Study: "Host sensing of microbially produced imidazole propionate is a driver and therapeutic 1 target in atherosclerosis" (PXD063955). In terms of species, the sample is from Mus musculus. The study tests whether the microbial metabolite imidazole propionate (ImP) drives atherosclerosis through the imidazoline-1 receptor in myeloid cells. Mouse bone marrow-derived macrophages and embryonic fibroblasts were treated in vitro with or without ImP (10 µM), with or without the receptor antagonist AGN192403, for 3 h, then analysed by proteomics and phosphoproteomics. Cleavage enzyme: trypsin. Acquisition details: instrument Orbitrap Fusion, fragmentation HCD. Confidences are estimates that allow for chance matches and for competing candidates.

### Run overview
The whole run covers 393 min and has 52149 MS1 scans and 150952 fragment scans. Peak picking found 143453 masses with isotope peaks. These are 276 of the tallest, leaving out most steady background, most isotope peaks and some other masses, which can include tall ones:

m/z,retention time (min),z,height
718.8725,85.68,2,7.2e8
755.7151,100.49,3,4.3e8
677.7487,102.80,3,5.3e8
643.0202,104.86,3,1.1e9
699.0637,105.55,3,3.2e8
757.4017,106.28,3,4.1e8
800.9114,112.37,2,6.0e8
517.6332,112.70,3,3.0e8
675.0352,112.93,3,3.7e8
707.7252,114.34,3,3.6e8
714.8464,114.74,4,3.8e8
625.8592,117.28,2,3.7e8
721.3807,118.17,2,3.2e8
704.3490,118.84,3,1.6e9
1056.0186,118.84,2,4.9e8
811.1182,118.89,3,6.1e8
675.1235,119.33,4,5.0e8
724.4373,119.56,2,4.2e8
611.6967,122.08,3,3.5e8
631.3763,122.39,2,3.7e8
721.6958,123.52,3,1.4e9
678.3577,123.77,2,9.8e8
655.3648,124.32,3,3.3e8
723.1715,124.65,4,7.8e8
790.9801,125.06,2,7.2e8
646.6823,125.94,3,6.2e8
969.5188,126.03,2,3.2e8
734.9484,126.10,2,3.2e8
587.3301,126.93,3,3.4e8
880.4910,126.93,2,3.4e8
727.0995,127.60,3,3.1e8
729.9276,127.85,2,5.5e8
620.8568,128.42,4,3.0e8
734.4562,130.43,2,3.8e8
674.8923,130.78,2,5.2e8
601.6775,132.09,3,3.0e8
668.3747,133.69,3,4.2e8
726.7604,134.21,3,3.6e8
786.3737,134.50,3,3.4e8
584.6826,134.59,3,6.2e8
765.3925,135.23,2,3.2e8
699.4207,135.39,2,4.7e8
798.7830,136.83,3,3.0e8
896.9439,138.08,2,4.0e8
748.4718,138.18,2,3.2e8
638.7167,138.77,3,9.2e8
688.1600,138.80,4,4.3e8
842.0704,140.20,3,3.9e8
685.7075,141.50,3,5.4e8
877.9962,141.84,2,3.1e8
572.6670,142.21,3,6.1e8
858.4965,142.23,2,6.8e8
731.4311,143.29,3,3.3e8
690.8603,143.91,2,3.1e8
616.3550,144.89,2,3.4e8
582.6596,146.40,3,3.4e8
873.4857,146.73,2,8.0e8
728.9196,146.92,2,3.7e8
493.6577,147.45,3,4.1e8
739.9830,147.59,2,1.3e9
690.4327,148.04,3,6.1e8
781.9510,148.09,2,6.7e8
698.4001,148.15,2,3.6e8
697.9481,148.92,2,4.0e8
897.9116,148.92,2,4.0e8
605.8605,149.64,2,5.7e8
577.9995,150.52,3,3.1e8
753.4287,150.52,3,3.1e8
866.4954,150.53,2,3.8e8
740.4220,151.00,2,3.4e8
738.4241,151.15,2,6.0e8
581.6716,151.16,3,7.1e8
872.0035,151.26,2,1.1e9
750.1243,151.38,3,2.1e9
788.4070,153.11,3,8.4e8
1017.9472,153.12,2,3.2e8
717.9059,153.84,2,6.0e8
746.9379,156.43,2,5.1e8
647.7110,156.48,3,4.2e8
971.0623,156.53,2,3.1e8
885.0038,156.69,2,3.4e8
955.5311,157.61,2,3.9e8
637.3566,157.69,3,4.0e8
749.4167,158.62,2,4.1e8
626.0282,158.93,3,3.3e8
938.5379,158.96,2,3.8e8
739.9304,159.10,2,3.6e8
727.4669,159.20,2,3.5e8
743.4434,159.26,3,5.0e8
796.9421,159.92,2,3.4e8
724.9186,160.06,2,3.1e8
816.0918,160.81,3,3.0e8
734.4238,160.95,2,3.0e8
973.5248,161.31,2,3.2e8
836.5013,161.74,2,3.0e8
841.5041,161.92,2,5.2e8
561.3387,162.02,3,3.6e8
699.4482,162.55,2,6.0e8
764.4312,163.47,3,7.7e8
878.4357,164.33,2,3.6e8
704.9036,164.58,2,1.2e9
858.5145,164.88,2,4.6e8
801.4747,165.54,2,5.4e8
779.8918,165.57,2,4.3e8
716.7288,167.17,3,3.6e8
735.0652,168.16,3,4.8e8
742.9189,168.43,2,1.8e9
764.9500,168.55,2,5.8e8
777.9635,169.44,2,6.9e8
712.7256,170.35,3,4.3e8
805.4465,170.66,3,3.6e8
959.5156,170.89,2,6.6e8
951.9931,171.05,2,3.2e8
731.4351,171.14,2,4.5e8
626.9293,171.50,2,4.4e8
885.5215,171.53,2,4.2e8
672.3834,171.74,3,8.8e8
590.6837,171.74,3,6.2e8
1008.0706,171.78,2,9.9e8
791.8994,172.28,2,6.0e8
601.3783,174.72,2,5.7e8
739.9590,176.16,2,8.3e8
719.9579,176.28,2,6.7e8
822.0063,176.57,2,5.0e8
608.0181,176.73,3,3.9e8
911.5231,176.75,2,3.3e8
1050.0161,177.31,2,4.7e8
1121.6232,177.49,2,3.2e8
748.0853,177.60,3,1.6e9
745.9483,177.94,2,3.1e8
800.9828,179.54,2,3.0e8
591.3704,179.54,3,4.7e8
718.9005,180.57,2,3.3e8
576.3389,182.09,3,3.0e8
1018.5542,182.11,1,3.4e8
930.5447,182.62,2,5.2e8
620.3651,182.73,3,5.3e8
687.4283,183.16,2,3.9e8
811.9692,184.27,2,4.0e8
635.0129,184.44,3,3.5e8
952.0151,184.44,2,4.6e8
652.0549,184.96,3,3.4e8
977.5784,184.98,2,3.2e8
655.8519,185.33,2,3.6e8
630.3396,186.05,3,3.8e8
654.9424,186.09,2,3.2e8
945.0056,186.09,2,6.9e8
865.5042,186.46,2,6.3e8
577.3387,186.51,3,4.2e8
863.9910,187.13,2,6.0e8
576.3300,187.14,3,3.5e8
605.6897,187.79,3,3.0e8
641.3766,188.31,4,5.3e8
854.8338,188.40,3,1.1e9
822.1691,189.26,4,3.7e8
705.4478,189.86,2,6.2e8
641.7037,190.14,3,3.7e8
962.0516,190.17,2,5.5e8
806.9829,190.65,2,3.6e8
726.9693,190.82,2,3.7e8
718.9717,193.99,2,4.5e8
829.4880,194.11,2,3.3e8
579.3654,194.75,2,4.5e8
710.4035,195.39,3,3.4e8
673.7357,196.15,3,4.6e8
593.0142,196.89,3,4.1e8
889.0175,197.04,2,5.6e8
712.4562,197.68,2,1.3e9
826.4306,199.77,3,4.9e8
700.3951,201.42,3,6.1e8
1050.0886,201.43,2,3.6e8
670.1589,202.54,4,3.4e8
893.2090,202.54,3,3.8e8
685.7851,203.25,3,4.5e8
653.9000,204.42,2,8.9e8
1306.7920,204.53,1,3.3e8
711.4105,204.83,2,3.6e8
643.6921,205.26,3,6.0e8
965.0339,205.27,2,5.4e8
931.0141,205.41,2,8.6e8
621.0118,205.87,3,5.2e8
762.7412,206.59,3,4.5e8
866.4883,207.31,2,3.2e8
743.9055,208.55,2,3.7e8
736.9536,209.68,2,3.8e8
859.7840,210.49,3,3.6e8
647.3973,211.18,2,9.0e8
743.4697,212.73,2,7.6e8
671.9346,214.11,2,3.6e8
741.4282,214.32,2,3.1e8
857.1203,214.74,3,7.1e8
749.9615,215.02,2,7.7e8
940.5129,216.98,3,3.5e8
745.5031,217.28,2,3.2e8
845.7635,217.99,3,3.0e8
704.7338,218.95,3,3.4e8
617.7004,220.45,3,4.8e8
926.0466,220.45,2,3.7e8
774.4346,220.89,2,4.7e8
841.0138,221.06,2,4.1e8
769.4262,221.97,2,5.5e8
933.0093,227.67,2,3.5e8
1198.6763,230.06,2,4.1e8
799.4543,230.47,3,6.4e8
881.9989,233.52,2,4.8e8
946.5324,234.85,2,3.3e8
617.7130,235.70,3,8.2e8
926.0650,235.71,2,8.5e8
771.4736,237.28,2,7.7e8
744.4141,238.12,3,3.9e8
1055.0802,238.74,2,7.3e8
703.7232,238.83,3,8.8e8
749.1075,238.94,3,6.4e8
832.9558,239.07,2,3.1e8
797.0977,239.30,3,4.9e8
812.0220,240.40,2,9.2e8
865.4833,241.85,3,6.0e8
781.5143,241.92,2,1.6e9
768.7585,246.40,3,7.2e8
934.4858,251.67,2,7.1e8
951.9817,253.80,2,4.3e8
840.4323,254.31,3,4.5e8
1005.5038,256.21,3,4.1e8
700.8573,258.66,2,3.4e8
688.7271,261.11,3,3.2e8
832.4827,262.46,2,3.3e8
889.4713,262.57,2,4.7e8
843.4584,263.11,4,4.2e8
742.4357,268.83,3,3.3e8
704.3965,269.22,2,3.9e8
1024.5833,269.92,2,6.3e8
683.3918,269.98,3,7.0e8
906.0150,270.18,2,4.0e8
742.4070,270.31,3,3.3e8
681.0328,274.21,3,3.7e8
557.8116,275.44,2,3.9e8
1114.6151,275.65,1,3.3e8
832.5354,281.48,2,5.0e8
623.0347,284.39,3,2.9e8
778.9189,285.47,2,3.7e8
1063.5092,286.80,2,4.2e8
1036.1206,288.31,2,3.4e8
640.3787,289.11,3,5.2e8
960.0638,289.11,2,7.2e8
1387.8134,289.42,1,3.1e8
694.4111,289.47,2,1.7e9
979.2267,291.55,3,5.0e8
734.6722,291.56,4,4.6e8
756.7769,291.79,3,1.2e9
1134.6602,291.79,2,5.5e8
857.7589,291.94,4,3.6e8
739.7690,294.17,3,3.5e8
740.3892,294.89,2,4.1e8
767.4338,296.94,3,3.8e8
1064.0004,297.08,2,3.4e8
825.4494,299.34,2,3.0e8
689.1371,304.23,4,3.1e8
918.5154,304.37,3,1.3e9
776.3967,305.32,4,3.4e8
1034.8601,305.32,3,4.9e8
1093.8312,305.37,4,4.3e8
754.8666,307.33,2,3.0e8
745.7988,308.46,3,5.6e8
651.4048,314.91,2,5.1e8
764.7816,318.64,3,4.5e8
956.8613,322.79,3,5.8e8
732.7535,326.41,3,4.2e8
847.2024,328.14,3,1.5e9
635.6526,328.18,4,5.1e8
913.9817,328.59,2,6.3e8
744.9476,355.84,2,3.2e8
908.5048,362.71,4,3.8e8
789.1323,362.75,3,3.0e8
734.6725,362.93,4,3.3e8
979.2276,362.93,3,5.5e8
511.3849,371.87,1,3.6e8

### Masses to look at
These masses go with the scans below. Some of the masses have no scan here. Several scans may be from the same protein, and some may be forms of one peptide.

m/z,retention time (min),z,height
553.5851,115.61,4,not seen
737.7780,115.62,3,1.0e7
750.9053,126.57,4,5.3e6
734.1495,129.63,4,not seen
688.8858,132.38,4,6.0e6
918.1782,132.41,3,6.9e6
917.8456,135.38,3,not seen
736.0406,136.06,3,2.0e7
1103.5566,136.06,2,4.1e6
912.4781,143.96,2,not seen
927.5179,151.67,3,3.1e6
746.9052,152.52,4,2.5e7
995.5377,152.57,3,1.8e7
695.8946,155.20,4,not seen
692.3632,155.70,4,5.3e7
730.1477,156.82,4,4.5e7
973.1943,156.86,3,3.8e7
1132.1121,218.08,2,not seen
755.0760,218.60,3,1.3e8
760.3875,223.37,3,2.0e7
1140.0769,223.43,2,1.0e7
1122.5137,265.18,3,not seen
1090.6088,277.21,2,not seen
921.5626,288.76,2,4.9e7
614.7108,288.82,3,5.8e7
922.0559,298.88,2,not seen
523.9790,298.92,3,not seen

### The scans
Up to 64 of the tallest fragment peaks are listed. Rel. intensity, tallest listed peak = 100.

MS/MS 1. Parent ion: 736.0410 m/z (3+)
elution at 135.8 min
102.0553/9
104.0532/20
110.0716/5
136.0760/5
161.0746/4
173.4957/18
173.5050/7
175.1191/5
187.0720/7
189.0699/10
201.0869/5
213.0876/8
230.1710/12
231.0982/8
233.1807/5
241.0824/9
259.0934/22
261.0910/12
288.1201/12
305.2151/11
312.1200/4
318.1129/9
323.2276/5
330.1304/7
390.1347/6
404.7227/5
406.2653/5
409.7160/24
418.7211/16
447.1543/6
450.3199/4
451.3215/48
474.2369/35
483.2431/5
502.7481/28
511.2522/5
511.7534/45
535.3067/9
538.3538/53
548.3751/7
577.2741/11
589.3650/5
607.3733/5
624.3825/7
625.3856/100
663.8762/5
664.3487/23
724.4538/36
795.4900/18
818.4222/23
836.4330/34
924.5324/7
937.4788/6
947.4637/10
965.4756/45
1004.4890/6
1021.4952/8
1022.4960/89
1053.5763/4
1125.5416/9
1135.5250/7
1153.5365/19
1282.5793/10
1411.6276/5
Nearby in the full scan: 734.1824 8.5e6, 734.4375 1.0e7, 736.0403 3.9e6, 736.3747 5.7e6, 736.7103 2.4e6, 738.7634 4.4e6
Best match: (+304.21)-TEEATEGMEEAVSSK(+304.21) - 0.99
From: Nucleolar RNA helicase 2 (Ddx21, Q9JIK5)
Fragment assignments: immonium E (102.0553), immonium M (104.0532), internal-GM-CO (161.0746), internal-EG (187.0720), internal-GM (189.0699), internal-EA (201.0869), internal-TE-H2O (213.0876), internal-TE (231.0982), internal-EE-H2O (241.0824), internal-EE (259.0934), internal-ME (261.0910), internal-TEG (288.1201), whole tag (305.2151), internal-EEA-H2O (312.1200), internal-EGM (318.1129), internal-EEA (330.1304), internal-MEE (390.1347), b1 (406.2653), internal-EGME (447.1543), y1 (451.3215), b2 (535.3067), y2 (538.3538), y3-H2O (607.3733), y3 (625.3856), b3 (664.3487), y4 (724.4538), y5 (795.4900), b5-H2O (818.4222), b5 (836.4330), y6 (924.5324), a6 (937.4788), b6-H2O (947.4637), b6 (965.4756), b7-H2O (1004.4890), b7 (1022.4960), y7 (1053.5763), a8 (1125.5416), b8-H2O (1135.5250), b8 (1153.5365), b9 (1282.5793), b10 (1411.6276)

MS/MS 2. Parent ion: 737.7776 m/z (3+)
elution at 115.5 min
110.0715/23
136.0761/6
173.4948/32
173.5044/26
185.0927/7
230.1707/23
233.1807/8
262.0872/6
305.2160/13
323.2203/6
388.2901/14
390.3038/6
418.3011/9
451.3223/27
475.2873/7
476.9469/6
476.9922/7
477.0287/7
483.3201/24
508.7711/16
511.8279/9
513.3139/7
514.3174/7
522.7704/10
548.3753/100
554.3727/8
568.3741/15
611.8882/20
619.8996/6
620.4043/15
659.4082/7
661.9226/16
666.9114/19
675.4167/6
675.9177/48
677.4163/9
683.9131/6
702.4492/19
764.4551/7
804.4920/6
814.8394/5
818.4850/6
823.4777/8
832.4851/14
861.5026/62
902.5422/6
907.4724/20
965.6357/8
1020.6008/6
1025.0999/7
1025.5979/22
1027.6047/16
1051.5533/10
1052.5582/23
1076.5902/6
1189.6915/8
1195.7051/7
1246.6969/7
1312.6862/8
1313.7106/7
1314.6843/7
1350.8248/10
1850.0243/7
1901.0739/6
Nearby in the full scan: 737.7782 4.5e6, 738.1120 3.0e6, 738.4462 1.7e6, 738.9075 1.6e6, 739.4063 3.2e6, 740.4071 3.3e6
Best match: (+304.21)-LK(+304.21)DGLSQPSEPK(+304.21) - 0.99
From: Nucleolar RNA helicase 2 (Ddx21, Q9JIK5)
Fragment assignments: internal-PS (185.0927), whole tag (305.2160), a1 (390.3038), b1 (418.3011), y1 (451.3223), b3++ (483.3201), b4++ (511.8279), y2 (548.3753), b5++ (568.3741), b6++ (611.8882), y3-H2O (659.4082), b7-H2O++ (666.9114), b7++ (675.9177), y3 (677.4163), y4 (764.4551), b10-H2O++ (823.4777), b10++ (832.4851), y5 (861.5026), b3 (965.6357), y7 (1076.5902), y8 (1189.6915), y9 (1246.6969), b7 (1350.8248)

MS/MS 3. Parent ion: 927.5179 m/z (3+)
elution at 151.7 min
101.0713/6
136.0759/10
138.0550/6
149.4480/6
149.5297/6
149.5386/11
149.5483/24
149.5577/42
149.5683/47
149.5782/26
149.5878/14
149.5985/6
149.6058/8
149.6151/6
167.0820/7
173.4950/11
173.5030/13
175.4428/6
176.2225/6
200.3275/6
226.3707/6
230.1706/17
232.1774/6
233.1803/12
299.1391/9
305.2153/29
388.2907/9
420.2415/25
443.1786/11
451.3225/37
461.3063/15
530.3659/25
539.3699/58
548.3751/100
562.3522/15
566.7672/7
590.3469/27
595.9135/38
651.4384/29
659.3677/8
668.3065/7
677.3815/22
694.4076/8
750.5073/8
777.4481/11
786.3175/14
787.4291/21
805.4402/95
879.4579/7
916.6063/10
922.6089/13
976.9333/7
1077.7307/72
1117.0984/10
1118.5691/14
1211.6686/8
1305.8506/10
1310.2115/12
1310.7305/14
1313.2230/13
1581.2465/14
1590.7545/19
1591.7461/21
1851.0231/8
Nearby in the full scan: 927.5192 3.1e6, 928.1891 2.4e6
Best match: (+304.21)-N(+0.98)GLSQPSEEEVDIPK(+304.21)PK(+304.21) - 0.99
From: Nucleolar RNA helicase 2 (Ddx21, Q9JIK5)
Fragment assignments: immonium Q (101.0713), whole tag (305.2153), b1 (420.2415), internal-PSEE (443.1786), y1 (451.3225), y2-H2O (530.3659), y4++ (539.3699), y2 (548.3751), a3 (562.3522), b3 (590.3469), y5++ (595.9135), b4-H2O (659.3677), b4 (677.3815), a5 (777.4481), b5-H2O (787.4291), b5 (805.4402), y4 (1077.7307), b15++ (1117.0984), b8 (1118.5691), y6 (1305.8506), b12 (1590.7545), b12 isotope (1591.7461)

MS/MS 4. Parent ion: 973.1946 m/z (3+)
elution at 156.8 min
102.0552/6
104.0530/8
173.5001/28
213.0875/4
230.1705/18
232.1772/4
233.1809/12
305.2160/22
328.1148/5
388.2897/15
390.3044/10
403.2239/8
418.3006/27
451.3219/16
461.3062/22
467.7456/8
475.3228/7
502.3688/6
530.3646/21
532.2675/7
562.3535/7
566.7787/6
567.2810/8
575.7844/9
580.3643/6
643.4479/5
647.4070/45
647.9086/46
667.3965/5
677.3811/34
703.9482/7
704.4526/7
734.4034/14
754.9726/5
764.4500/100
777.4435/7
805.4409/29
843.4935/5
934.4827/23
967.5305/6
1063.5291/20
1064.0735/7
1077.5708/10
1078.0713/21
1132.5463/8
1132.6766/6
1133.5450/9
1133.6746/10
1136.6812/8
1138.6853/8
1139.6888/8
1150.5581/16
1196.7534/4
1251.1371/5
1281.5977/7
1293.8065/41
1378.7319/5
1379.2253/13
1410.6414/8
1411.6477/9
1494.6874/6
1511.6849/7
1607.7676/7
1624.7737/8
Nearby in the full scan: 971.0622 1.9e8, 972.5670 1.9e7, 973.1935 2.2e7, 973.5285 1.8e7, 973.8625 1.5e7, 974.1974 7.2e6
Best match: (+304.21)-LGSDGAEESMETLPK(+304.21)PSEK(+304.21) - 0.99
From: Nucleolar RNA helicase 2 (Ddx21, Q9JIK5)
Fragment assignments: immonium E (102.0552), immonium M (104.0530), whole tag (305.2160), a1 (390.3044), b1 (418.3006), y1 (451.3219), b2 (475.3228), internal-PK(+304.21)-CO (502.3688), internal-PK(+304.21) (530.3646), b3 (562.3535), y2 (580.3643), internal-LPK(+304.21) (643.4479), y6++ (647.4070), y6++ isotope (647.9086), y3 (667.3965), b4 (677.3811), y7++ (703.9482), y7++ isotope (704.4526), b5 (734.4034), y4 (764.4500), a6 (777.4435), b6 (805.4409), internal-PK(+304.21)PSE (843.4935), b7 (934.4827), b8 (1063.5291), b15++ (1077.5708), b15++ isotope (1078.0713), b9-H2O (1132.5463), b9-H2O isotope (1133.5450), b9 (1150.5581), y5 (1196.7534), b10 (1281.5977), y6 (1293.8065), b11 (1410.6414), b11 isotope (1411.6477), b12 (1511.6849), b13 (1624.7737)

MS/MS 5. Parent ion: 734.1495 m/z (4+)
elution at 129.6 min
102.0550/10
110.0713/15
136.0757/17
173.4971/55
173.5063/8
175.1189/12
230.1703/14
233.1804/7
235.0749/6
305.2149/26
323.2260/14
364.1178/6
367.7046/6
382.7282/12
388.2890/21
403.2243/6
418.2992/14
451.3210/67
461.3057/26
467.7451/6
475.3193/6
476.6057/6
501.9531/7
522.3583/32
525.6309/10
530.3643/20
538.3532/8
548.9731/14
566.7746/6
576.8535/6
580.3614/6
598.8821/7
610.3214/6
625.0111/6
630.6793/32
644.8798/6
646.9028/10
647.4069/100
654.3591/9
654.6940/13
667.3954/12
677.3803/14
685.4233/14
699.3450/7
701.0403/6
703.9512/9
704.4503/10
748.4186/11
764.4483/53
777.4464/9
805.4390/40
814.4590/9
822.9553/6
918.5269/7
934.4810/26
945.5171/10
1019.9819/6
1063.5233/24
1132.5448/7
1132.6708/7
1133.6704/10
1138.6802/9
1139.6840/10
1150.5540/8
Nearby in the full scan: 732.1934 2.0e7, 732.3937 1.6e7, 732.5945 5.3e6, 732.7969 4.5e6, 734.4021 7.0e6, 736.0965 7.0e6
Relative to scan 4, this peptide measures about 16.01 Da heavier. Shared peaks include scan 4's b8, b9, y1, y2, y3, y4, y6++ and y7++.
Best match: (+304.21)-LGSDGAEESM(+15.99)ETLPK(+304.21)PSEK(+304.21) - 0.99
From: Nucleolar RNA helicase 2 (Ddx21, Q9JIK5)
Fragment assignments: immonium E (102.0550), internal-SM(+15.99) (235.0749), whole tag (305.2149), internal-ESM(+15.99) (364.1178), y4++ (382.7282), b1 (418.2992), y1 (451.3210), b2 (475.3193), internal-PK(+304.21) (530.3643), y2 (580.3614), y5++ (598.8821), y6++ (647.4069), y3 (667.3954), b4 (677.3803), y7++ (703.9512), y7++ isotope (704.4503), y4 (764.4483), a6 (777.4464), b6 (805.4390), b7 (934.4810), b8 (1063.5233), b9-H2O (1132.5448), b9 (1150.5540)

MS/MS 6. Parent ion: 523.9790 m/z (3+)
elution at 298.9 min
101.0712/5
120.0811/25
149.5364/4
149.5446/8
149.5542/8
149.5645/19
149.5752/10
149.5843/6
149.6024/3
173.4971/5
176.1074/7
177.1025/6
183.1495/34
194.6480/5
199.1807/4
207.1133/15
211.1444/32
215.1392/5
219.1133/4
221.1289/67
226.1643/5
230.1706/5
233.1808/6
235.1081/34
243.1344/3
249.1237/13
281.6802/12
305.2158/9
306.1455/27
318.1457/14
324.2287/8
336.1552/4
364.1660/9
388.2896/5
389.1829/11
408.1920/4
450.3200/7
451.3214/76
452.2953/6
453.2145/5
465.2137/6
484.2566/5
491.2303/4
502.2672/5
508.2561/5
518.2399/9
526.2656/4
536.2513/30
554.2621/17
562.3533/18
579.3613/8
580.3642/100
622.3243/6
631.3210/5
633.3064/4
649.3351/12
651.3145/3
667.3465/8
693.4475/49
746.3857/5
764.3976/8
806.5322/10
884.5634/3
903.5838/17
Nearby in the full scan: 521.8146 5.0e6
Best match: TFSFAIPLIEK(+304.21) - 0.99
From: Nucleolar RNA helicase 2 (Ddx21, Q9JIK5)
Fragment assignments: immonium F (120.0811), internal-IP-CO (183.1495), internal-FS-CO (207.1133), internal-IP (211.1444), internal-IE-CO (215.1392), internal-FA (219.1133), a2 (221.1289), y1++ (226.1643), internal-FS (235.1081), internal-IE (243.1344), b2 (249.1237), y2-H2O++ (281.6802), whole tag (305.2158), internal-SFA (306.1455), b3-H2O (318.1457), internal-IPL (324.2287), b3 (336.1552), y1 (451.3214), y5++ (452.2953), internal-FSFA (453.2145), b4-H2O (465.2137), a5 (526.2656), b5-H2O (536.2513), b5 (554.2621), y2-H2O (562.3533), y2 (580.3642), b6-H2O (649.3351), b6 (667.3465), y3 (693.4475), b7-H2O (746.3857), b7 (764.3976), y4 (806.5322), y5 (903.5838)

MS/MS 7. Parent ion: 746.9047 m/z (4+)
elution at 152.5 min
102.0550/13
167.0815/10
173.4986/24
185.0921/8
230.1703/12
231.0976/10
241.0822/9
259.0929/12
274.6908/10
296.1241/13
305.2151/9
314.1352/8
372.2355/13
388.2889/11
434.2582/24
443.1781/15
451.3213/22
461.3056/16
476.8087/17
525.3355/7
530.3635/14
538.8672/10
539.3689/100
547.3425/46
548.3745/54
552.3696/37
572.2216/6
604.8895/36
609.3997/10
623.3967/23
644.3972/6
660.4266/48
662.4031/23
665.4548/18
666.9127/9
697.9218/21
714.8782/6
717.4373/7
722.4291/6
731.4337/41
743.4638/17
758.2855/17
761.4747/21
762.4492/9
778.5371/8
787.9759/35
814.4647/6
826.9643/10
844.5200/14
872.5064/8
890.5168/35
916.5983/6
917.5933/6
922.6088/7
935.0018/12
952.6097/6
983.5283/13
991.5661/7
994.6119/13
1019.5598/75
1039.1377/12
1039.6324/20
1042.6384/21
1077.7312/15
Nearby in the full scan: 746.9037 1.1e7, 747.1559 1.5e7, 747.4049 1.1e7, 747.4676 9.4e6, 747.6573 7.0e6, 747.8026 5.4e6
Best match: (+304.21)-EIITEEPSEEEADMPK(+304.21)PK(+304.21) - 0.99
From: Nucleolar RNA helicase 2 (Ddx21, Q9JIK5)
Fragment assignments: immonium E (102.0550), internal-PS-H2O (167.0815), internal-PS (185.0921), internal-TE (231.0976), internal-EE-H2O (241.0822), internal-EE (259.0929), y2++ (274.6908), internal-EPS-H2O (296.1241), whole tag (305.2151), internal-EPS (314.1352), b1 (434.2582), internal-EEPS (443.1781), y1 (451.3213), y2-H2O (530.3635), y4++ (539.3689), b2 (547.3425), y2 (548.3745), internal-PSEEE (572.2216), y5++ (604.8895), b3 (660.4266), y6++ (662.4031), y7++ (697.9218), b4-H2O (743.4638), b4 (761.4747), y8++ (762.4492), y9++ (826.9643), b5-H2O (872.5064), b5 (890.5168), y11++ (935.0018), y12++ (983.5283), a6 (991.5661), b6 (1019.5598), y4 (1077.7312)

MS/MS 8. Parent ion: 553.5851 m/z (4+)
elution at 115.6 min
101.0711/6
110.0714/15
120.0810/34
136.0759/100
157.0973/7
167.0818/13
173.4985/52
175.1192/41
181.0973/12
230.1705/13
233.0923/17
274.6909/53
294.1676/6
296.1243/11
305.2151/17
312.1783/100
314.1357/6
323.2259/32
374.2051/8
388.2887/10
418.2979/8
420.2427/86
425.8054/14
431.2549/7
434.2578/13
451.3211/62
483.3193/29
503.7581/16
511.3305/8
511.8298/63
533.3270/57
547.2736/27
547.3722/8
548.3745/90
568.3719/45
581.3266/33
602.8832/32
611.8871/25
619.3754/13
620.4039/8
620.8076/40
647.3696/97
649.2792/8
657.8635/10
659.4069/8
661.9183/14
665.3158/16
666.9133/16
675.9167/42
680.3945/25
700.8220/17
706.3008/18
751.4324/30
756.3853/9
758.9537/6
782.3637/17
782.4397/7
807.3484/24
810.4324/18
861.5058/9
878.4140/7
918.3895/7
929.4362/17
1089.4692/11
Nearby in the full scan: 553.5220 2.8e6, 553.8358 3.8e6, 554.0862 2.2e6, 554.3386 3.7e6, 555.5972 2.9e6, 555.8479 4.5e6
Same neutral mass as scan 2, at another charge and at about the same time. Recurring here: that scan's b3++, b4++, b5++, b6++, b7++, y1, y2 and y5.
Best match: (+304.21)-LK(+304.21)DGLSQPSEPK(+304.21) - 0.99
From: Nucleolar RNA helicase 2 (Ddx21, Q9JIK5)
Fragment assignments: immonium Q (101.0711), y2++ (274.6909), internal-PSE-H2O (296.1243), whole tag (305.2151), internal-PSE (314.1357), b1 (418.2979), b2++ (425.8054), y5++ (431.2549), y1 (451.3211), b3++ (483.3193), b4++ (511.8298), y2 (548.3745), b5++ (568.3719), b6-H2O++ (602.8832), b6++ (611.8871), y3-H2O (659.4069), b7-H2O++ (666.9133), b7++ (675.9167), b9-H2O++ (758.9537), y5 (861.5058)

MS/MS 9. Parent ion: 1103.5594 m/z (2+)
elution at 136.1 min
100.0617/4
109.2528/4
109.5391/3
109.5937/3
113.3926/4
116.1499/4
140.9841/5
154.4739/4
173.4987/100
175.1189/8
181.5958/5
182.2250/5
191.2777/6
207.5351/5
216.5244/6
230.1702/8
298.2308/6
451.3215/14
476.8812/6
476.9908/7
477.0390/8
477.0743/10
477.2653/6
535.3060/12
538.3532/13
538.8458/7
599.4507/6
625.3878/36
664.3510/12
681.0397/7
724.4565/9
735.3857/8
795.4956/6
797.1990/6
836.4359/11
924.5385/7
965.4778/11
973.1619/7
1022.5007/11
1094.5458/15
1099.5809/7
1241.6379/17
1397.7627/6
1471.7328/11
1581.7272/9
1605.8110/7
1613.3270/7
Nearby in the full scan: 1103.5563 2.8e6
The same neutral mass as scan 1, in a different charge state and at about the same time. The peaks in common include that scan's b6, b7, y1, y2, y3, y4, y5 and y6.
Best match: (+304.21)-TEEATEGMEEAVSSK(+304.21) - 0.99
From: Nucleolar RNA helicase 2 (Ddx21, Q9JIK5)
Fragment assignments: y1 (451.3215), b2 (535.3060), y2 (538.3532), y3 (625.3878), b3 (664.3510), y4 (724.4565), b4 (735.3857), y5 (795.4956), b5 (836.4359), y6 (924.5385), b6 (965.4778), b7 (1022.5007), precursor-H2O++ (1094.5458), y9 (1241.6379), y11 (1471.7328), b12 (1581.7272)

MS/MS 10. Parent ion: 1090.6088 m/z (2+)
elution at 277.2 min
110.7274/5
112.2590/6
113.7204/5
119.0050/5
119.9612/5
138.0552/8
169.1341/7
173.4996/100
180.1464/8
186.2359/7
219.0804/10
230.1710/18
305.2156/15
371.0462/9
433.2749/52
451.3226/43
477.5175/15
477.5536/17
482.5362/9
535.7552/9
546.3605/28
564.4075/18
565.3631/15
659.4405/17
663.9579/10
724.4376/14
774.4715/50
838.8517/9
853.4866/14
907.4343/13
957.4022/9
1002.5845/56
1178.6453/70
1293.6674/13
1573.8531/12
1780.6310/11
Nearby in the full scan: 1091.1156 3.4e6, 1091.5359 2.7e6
Best match: (+304.21)-QLLDLDPEVEC(+57.02)LK(+304.21) - 0.99
From: Golgi phosphoprotein 3 (Golph3, Q9CRA5)
Fragment assignments: whole tag (305.2156), b1 (433.2749), y1 (451.3226), b2 (546.3605), y2 (564.4075), b3 (659.4405), y3 (724.4376), b4 (774.4715), y4 (853.4866), b6 (1002.5845), y7 (1178.6453), y8 (1293.6674)

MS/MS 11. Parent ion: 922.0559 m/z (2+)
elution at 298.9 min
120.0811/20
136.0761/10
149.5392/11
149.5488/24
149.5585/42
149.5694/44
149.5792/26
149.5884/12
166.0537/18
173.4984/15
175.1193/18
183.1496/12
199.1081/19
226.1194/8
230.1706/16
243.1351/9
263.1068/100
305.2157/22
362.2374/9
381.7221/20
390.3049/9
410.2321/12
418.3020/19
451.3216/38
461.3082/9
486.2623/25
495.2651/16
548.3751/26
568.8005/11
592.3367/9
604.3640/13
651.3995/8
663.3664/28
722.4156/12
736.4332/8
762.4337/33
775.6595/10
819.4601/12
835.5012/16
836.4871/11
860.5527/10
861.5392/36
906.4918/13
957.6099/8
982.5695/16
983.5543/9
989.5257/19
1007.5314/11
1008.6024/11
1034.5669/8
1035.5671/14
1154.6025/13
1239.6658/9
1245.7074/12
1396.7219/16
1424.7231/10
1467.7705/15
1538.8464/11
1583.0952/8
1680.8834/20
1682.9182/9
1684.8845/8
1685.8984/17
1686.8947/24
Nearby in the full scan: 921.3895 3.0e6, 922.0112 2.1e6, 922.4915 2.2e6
Best match: (+304.21)-GVNFLFPIQ(+0.98)AK(+304.21) - 0.98
From: Nucleolar RNA helicase 2 (Ddx21, Q9JIK5)
Fragment assignments: immonium F (120.0811), whole tag (305.2157), b1 (362.2374), y1 (451.3216), b2 (461.3082), y3 (651.3995), b4 (722.4156), b5 (835.5012), y5 (861.5392), b6 (982.5695), y6 (1008.6024)

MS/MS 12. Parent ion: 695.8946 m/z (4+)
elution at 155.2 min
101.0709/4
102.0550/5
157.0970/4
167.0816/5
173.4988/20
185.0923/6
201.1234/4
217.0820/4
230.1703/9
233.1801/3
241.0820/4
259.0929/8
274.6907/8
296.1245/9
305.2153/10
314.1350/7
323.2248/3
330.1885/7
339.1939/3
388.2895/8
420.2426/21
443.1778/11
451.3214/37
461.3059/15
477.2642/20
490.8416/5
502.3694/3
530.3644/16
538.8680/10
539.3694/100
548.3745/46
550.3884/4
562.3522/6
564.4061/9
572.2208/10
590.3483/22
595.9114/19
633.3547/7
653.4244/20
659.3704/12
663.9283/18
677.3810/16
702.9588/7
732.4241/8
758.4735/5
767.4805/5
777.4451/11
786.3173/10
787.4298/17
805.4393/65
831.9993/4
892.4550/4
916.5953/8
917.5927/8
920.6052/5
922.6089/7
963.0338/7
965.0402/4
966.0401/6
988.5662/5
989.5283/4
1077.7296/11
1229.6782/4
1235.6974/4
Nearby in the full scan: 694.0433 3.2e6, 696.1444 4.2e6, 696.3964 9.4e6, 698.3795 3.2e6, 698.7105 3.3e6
The same neutral mass as scan 3, at another charge, but 4 min later. The peaks in common include scan 3's b3, b4, b5, y1, y2, y4, y4++ and y5++.
Best match: (+304.21)-N(+0.98)GLSQPSEEEVDIPK(+304.21)PK(+304.21) - 0.99
From: Nucleolar RNA helicase 2 (Ddx21, Q9JIK5)
Fragment assignments: immonium Q (101.0709), immonium E (102.0550), internal-PS-CO (157.0970), internal-PS-H2O (167.0816), internal-PS (185.0923), internal-LS (201.1234), internal-SE (217.0820), internal-EE-H2O (241.0820), internal-EE (259.0929), y2++ (274.6907), internal-PSE-H2O (296.1245), whole tag (305.2153), internal-PSE (314.1350), b1 (420.2426), internal-PSEE (443.1778), y1 (451.3214), b2 (477.2642), y3++ (490.8416), y2-H2O (530.3644), y4++ (539.3694), y2 (548.3745), a3 (562.3522), internal-PSEEE (572.2208), b3 (590.3483), y5++ (595.9114), y6++ (653.4244), b4 (677.3810), y7++ (702.9588), y8-H2O++ (758.4735), y8++ (767.4805), a5 (777.4451), b5-H2O (787.4298), b5 (805.4393), y9++ (831.9993), y12++ (988.5662), b7 (989.5283), y4 (1077.7296)

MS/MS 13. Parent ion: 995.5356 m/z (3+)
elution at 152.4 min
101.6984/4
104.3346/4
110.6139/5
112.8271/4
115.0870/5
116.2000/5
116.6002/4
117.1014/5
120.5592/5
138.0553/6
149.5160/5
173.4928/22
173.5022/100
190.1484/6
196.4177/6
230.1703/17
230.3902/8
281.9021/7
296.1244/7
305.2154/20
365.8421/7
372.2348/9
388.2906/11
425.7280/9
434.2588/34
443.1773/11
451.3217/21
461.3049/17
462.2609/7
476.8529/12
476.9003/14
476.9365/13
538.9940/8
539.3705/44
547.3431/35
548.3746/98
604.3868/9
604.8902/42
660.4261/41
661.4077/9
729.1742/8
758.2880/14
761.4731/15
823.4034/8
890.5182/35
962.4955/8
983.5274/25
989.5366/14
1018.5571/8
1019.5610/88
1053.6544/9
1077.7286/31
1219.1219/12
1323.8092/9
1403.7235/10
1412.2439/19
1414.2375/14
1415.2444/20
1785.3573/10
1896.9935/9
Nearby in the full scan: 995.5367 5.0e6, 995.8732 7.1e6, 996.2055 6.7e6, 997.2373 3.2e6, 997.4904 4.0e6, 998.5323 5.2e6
The same neutral mass as scan 7, in a different charge state and at about the same time. The peaks in common include scan 7's b5, b6, y1, y2, y4, y4++, y5++ and y12++.
Best match: (+304.21)-EIITEEPSEEEADMPK(+304.21)PK(+304.21) - 0.99
From: Nucleolar RNA helicase 2 (Ddx21, Q9JIK5)
Fragment assignments: whole tag (305.2154), b1 (434.2588), internal-EEPS (443.1773), y1 (451.3217), y4++ (539.3705), b2 (547.3431), y2 (548.3746), y5++ (604.8902), b3 (660.4261), internal-MPK(+304.21) (661.4077), b4 (761.4731), b5 (890.5182), y12++ (983.5274), precursor-H2O+++ (989.5366), b6 (1019.5610), y4 (1077.7286), b16++ (1219.1219), y6 (1323.8092)

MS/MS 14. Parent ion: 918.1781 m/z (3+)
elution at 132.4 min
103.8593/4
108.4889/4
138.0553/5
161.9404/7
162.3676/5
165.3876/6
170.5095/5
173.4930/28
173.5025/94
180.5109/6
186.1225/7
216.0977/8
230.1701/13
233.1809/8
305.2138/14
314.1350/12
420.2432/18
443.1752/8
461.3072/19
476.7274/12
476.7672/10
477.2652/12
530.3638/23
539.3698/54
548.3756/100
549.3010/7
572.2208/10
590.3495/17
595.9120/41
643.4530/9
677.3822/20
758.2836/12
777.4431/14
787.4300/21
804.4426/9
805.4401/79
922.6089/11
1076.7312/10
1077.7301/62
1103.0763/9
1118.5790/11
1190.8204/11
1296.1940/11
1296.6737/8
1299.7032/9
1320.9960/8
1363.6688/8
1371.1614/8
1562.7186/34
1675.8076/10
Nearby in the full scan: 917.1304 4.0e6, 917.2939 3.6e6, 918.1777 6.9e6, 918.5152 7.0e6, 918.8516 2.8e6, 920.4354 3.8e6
Best match: (+304.21)-N(+0.98)GLSQPSEEEADIPK(+304.21)PK(+304.21) - 0.99
From: Nucleolar RNA helicase 2 (Ddx21, Q9JIK5)
Fragment assignments: internal-SQ (216.0977), whole tag (305.2138), internal-PSE (314.1350), b1 (420.2432), b2 (477.2652), y2-H2O (530.3638), y4++ (539.3698), y2 (548.3756), internal-PSEEE (572.2208), b3 (590.3495), y5++ (595.9120), internal-IPK(+304.21) (643.4530), b4 (677.3822), a5 (777.4431), b5-H2O (787.4300), b5 (805.4401), y4 (1077.7301), b15++ (1103.0763), b8 (1118.5790), y5 (1190.8204), b12 (1562.7186), b13 (1675.8076)

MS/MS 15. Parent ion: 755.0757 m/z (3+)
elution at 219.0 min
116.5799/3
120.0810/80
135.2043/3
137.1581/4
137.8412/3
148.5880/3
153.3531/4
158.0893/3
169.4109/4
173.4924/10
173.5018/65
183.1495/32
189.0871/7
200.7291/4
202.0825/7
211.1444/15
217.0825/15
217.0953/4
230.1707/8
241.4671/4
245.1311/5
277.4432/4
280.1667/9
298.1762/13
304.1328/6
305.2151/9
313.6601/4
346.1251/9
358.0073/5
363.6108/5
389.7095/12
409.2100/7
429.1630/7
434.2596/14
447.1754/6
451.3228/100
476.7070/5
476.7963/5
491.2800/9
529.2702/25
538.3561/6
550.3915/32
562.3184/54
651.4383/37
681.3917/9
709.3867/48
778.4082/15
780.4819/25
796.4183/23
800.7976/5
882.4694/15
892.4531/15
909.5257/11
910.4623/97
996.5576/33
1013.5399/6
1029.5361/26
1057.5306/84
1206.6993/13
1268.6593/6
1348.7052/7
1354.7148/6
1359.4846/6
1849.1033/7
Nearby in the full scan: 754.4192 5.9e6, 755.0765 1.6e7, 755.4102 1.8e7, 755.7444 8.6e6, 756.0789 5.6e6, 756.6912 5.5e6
Best match: (+304.21)-EGAFSNFPISEETVK(+304.21) - 0.99
From: Nucleolar RNA helicase 2 (Ddx21, Q9JIK5)
Fragment assignments: immonium F (120.0810), internal-PI-CO (183.1495), internal-SE-CO (189.0871), internal-SN (202.0825), internal-PI (211.1444), internal-SE (217.0825), internal-FP (245.1311), internal-PIS-H2O (280.1667), internal-PIS (298.1762), whole tag (305.2151), internal-SEE (346.1251), b1 (434.2596), internal-SEET (447.1754), y1 (451.3228), b2 (491.2800), y2 (550.3915), b3 (562.3184), y3 (651.4383), a4 (681.3917), b4 (709.3867), b5-H2O (778.4082), y4 (780.4819), b5 (796.4183), a6 (882.4694), b6-H2O (892.4531), y5 (909.5257), b6 (910.4623), y6 (996.5576), a7 (1029.5361), b7 (1057.5306), y8 (1206.6993)

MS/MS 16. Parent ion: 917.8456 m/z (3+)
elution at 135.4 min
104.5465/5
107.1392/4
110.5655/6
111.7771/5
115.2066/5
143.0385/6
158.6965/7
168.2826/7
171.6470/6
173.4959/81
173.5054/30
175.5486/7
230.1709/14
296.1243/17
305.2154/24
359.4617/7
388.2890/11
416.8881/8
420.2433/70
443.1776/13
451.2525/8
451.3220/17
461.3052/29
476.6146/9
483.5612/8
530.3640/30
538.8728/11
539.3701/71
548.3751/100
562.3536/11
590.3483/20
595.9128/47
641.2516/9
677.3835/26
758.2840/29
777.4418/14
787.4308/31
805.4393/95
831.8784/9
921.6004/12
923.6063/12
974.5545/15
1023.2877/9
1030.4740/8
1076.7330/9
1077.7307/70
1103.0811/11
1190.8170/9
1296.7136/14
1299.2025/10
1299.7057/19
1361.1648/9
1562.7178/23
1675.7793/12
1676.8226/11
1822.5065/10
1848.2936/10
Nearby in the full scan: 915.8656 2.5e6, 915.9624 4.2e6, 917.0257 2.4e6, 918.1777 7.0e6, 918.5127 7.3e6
Relative to scan 14, the neutral mass is about 1.00 Da lighter. Shared peaks include that scan's y2, y4, y4++, y5 and y5++.
Best match: (+304.21)-NGLSQPSEEEADIPK(+304.21)PK(+304.21) - 0.90
From: Nucleolar RNA helicase 2 (Ddx21, Q9JIK5)
Fragment assignments: whole tag (305.2154), internal-PSEE (443.1776), y1 (451.3220), y2-H2O (530.3640), y4++ (539.3701), y2 (548.3751), y5++ (595.9128), b5-NH3 (787.4308), y12++ (974.5545), y4 (1077.7307), y5 (1190.8170)

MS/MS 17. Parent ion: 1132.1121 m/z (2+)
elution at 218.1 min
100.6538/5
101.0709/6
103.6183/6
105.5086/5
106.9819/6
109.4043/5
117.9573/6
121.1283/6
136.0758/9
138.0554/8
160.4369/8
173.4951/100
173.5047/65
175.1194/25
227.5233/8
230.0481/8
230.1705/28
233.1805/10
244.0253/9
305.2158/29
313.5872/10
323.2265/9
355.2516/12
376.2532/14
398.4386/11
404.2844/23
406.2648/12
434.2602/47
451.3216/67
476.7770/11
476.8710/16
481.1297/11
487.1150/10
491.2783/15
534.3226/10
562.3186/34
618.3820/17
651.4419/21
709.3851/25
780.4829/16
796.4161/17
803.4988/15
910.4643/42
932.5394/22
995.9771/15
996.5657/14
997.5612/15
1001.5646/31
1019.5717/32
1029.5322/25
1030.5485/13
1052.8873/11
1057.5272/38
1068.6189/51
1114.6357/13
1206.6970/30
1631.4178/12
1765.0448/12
The same neutral mass as scan 15, at another charge. Shared peaks include scan 15's b5, b6, b7, y1, y3, y4, y6 and y8.
Best match: (+304.21)-EGAFSNFPISEETVK(+304.21) - 0.99
From: Nucleolar RNA helicase 2 (Ddx21, Q9JIK5)
Fragment assignments: whole tag (305.2158), a1 (406.2648), b1 (434.2602), y1 (451.3216), b2 (491.2783), a3 (534.3226), b3 (562.3186), y3 (651.4419), b4 (709.3851), y4 (780.4829), b5 (796.4161), b6 (910.4643), y6 (996.5657), y6 isotope (997.5612), a7 (1029.5322), b7 (1057.5272), y8 (1206.6970)

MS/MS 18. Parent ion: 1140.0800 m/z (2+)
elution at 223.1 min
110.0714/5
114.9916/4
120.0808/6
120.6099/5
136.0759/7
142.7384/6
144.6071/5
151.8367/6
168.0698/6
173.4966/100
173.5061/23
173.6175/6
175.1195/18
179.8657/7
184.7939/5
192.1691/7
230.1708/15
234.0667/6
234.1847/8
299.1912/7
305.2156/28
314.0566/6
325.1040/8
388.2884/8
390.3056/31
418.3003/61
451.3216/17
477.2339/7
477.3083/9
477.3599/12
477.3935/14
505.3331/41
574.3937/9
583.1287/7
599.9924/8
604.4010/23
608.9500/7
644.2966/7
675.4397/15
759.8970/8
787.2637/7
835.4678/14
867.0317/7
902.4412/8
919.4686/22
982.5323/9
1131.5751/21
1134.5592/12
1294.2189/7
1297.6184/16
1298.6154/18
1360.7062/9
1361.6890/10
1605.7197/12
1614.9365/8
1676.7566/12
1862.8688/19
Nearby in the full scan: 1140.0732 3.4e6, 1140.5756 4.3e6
Best match: (+304.21)-LSVAC(+57.02)FYGGTPYGGQIER - 0.99
From: Nucleolar RNA helicase 2 (Ddx21, Q9JIK5)
Fragment assignments: immonium F (120.0808), immonium Y (136.0759), y1 (175.1195), whole tag (305.2156), a1 (390.3056), b1 (418.3003), b2 (505.3331), b3 (604.4010), b4 (675.4397), b5 (835.4678), y8-NH3 (902.4412), y8 (919.4686), b6 (982.5323), precursor-NH3++ (1131.5751), y11 (1134.5592), y12 (1297.6184), y12 isotope (1298.6154), b10 (1360.7062)

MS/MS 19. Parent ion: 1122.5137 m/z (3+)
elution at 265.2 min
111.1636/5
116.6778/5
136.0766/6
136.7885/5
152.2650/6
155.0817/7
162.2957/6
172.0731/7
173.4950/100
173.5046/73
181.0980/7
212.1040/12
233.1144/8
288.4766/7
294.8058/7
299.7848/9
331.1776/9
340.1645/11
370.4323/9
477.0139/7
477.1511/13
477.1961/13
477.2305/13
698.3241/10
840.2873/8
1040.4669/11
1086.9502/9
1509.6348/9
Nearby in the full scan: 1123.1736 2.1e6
Best match: no reliable match

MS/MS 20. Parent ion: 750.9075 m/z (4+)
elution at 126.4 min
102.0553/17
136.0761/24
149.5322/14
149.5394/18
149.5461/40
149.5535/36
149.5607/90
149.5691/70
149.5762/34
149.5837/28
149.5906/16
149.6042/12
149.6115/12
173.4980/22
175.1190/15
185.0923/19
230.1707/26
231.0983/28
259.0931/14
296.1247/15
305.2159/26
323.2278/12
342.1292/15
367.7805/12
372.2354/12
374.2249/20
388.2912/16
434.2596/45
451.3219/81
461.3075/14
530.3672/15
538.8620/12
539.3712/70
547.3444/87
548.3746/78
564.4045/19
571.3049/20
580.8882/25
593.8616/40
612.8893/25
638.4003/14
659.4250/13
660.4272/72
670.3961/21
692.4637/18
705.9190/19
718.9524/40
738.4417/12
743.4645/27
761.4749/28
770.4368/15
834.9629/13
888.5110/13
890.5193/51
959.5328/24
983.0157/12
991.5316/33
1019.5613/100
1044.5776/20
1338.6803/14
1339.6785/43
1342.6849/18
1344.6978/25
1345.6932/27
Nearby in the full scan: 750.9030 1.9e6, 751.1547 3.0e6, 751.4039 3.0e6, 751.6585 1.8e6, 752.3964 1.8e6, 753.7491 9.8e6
Relative to scan 7, the neutral mass is about 16.01 Da heavier. Recurring here: that scan's b2, b3, b4, b5, b6, y1, y2 and y4++. Moved by the same mass, divided by the ion's charge: that scan's y5++ to 612.8893, y6++ to 670.3961, y7++ to 705.9190, y8++ to 770.4368, y9++ to 834.9629.
Best match: (+304.21)-EIITEEPSEEEADM(+15.99)PK(+304.21)PK(+304.21) - 0.99
From: Nucleolar RNA helicase 2 (Ddx21, Q9JIK5)
Fragment assignments: immonium E (102.0553), internal-PS (185.0923), internal-TE (231.0983), internal-EE (259.0931), whole tag (305.2159), b1 (434.2596), y1 (451.3219), y2-H2O (530.3672), y4++ (539.3712), b2 (547.3444), y2 (548.3746), y5-CH4SO++ (580.8882), y5++ (612.8893), y6-CH4SO++ (638.4003), b3 (660.4272), y6++ (670.3961), y7++ (705.9190), y8-CH4SO++ (738.4417), b4-H2O (743.4645), b4 (761.4749), y8++ (770.4368), y9++ (834.9629), b5 (890.5193), y12-CH4SO++ (959.5328), y12-NH3++ (983.0157), y12++ (991.5316), b6 (1019.5613)

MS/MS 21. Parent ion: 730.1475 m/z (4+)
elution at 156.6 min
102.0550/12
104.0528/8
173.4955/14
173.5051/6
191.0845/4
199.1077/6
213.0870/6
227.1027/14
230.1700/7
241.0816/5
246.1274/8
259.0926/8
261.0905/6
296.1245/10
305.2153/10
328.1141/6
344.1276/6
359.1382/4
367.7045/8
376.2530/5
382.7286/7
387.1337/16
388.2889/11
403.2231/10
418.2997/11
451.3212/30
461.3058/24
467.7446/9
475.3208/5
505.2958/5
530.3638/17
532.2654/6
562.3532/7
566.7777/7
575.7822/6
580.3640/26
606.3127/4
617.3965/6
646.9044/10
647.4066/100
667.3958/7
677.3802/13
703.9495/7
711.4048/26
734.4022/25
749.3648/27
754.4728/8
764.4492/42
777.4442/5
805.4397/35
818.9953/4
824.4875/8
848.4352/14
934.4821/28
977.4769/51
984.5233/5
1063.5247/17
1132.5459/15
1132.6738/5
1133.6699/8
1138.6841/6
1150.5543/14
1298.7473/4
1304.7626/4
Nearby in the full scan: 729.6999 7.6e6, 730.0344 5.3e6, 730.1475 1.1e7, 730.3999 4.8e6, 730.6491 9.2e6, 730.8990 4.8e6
Same neutral mass as scan 4, in a different charge state and at about the same time. Recurring here: that scan's b8, b9, y1, y2, y3, y4, y6++ and y7++.
Best match: (+304.21)-LGSDGAEESMETLPK(+304.21)PSEK(+304.21) - 0.99
From: Nucleolar RNA helicase 2 (Ddx21, Q9JIK5)
Fragment assignments: immonium E (102.0550), immonium M (104.0528), internal-EE-H2O (241.0816), internal-EE (259.0926), internal-ME (261.0905), whole tag (305.2153), y4++ (382.7286), b1 (418.2997), y1 (451.3212), b2 (475.3208), internal-PK(+304.21) (530.3638), b3 (562.3532), y2 (580.3640), internal-K(+304.21)PS (617.3965), y6++ (647.4066), y3 (667.3958), b4 (677.3802), y7++ (703.9495), b5 (734.4022), y8++ (754.4728), y4 (764.4492), a6 (777.4442), b6 (805.4397), y9++ (818.9953), b7 (934.4821), b8 (1063.5247), b9-H2O (1132.5459), b9 (1150.5543)

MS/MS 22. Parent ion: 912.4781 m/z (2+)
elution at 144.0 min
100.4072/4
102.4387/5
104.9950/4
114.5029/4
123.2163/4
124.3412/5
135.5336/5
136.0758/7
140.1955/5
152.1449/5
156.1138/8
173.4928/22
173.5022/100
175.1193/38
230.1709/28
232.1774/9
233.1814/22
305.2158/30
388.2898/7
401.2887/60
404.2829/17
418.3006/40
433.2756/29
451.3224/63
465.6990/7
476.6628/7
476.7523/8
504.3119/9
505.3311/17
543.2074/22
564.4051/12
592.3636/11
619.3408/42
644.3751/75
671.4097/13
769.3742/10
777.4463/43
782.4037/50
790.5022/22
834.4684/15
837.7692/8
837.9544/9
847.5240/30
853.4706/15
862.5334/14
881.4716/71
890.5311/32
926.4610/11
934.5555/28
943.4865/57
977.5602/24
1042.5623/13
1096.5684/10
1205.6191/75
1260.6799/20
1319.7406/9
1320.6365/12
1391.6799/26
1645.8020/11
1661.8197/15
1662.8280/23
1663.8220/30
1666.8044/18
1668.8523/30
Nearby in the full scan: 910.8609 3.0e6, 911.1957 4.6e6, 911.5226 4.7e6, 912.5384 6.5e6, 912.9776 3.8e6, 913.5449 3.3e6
Best match: (+304.21)-QADYVPSDQDLLR - 0.99
From: Guanine nucleotide-binding protein G(s) subunit alpha isoforms XLas (Gnas, Q6R0H7)
Fragment assignments: immonium Y (136.0758), y1 (175.1193), whole tag (305.2158), y3 (401.2887), b1 (433.2756), b2 (504.3119), internal-PSDQD (543.2074), b3 (619.3408), y5 (644.3751), b4 (782.4037), b5 (881.4716), y8-NH3 (926.4610), y8 (943.4865), y9 (1042.5623), y10 (1205.6191), y11 (1320.6365), y12 (1391.6799)
Probable co-eluting peptide: (+304.21)-LSSGQISGPEIK(+304.21)/2 at m/z 912.54, with y1 (451.3224), b2 (505.3311), y2 (564.4051), b3 (592.3636), b5 (777.4463), y4 (790.5022), y5 (847.5240), b6 (890.5311), y6 (934.5555), b7 (977.5602), b10 (1260.6799)

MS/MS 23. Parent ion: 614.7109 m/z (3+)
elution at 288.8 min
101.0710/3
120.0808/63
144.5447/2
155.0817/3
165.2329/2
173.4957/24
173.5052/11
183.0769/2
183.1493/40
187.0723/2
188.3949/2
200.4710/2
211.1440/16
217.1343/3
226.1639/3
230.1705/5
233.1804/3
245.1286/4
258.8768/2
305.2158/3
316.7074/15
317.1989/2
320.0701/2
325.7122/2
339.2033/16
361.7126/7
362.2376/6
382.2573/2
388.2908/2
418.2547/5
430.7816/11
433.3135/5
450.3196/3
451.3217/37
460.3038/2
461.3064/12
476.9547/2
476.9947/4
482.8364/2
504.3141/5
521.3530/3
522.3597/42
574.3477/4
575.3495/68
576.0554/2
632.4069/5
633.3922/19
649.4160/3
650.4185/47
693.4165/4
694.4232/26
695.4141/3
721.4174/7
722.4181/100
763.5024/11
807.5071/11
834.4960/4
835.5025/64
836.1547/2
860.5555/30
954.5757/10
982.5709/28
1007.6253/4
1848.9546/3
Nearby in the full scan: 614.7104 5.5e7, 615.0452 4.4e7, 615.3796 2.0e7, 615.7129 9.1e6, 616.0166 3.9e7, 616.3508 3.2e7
Compared with scan 11, this peptide measures about 0.99 Da lighter. Shared peaks include that scan's b1, b2, b4, b5, b6 and y1. Moved by the same mass: that scan's y3 to 650.4185, y5 to 860.5555, y6 to 1007.6253.
Best match: (+304.21)-GVNFLFPIQAK(+304.21) - 0.99
From: Nucleolar RNA helicase 2 (Ddx21, Q9JIK5)
Fragment assignments: immonium Q (101.0710), immonium F (120.0808), internal-PI-CO (183.1493), internal-PI (211.1440), internal-FP-CO (217.1343), y1++ (226.1639), internal-FP (245.1286), whole tag (305.2158), y3-NH3++ (317.1989), y3++ (325.7122), internal-PIQ (339.2033), b1 (362.2376), y4++ (382.2573), y5++ (430.7816), a2 (433.3135), y1 (451.3217), b2 (461.3064), y6++ (504.3141), y2 (522.3597), b3 (575.3495), y3-H2O (632.4069), y3-NH3 (633.3922), y3 (650.4185), a4 (694.4232), b4 (722.4181), y4 (763.5024), a5 (807.5071), b5 (835.5025), y5 (860.5555), a6 (954.5757), b6 (982.5709), y6 (1007.6253)

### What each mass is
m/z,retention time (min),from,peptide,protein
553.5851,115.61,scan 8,(+304.21)-LK(+304.21)DGLSQPSEPK(+304.21),Ddx21
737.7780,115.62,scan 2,(+304.21)-LK(+304.21)DGLSQPSEPK(+304.21),Ddx21
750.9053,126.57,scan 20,(+304.21)-EIITEEPSEEEADM(+15.99)PK(+304.21)PK(+304.21),Ddx21
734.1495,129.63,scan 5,(+304.21)-LGSDGAEESM(+15.99)ETLPK(+304.21)PSEK(+304.21),Ddx21
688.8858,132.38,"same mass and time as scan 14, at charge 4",(+304.21)-N(+0.98)GLSQPSEEEADIPK(+304.21)PK(+304.21),Ddx21
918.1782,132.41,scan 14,(+304.21)-N(+0.98)GLSQPSEEEADIPK(+304.21)PK(+304.21),Ddx21
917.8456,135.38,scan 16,(+304.21)-NGLSQPSEEEADIPK(+304.21)PK(+304.21),Ddx21
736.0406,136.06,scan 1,(+304.21)-TEEATEGMEEAVSSK(+304.21),Ddx21
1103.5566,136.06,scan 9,(+304.21)-TEEATEGMEEAVSSK(+304.21),Ddx21
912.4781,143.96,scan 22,(+304.21)-QADYVPSDQDLLR,Gnas
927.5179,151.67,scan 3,(+304.21)-N(+0.98)GLSQPSEEEVDIPK(+304.21)PK(+304.21),Ddx21
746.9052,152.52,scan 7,(+304.21)-EIITEEPSEEEADMPK(+304.21)PK(+304.21),Ddx21
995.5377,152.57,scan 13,(+304.21)-EIITEEPSEEEADMPK(+304.21)PK(+304.21),Ddx21
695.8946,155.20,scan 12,(+304.21)-N(+0.98)GLSQPSEEEVDIPK(+304.21)PK(+304.21),Ddx21
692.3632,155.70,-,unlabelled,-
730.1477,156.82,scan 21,(+304.21)-LGSDGAEESMETLPK(+304.21)PSEK(+304.21),Ddx21
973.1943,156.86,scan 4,(+304.21)-LGSDGAEESMETLPK(+304.21)PSEK(+304.21),Ddx21
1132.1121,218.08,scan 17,(+304.21)-EGAFSNFPISEETVK(+304.21),Ddx21
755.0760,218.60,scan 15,(+304.21)-EGAFSNFPISEETVK(+304.21),Ddx21
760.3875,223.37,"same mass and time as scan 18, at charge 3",(+304.21)-LSVAC(+57.02)FYGGTPYGGQIER,Ddx21
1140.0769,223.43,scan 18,(+304.21)-LSVAC(+57.02)FYGGTPYGGQIER,Ddx21
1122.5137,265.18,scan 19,unlabelled,-
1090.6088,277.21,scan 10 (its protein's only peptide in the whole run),(+304.21)-QLLDLDPEVEC(+57.02)LK(+304.21),Golph3 (rests on one peptide)
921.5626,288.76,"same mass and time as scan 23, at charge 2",(+304.21)-GVNFLFPIQAK(+304.21),Ddx21
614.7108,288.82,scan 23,(+304.21)-GVNFLFPIQAK(+304.21),Ddx21
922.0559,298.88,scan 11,(+304.21)-GVNFLFPIQ(+0.98)AK(+304.21),Ddx21
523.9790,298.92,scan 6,TFSFAIPLIEK(+304.21),Ddx21

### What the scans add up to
- Scans 1, 2, 3, 4, 5, 6, 7, 8, 9, 11, 12, 13, 14, 15, 16, 17, 18, 20, 21 and 23: 10 peptides of Nucleolar RNA helicase 2 (Ddx21, Q9JIK5). These scans cover residues 11-29, 40-54, 111-128, 149-165, 186-202, 221-232, 257-271, 277-287, 309-319 and 359-376 of its 851 residues.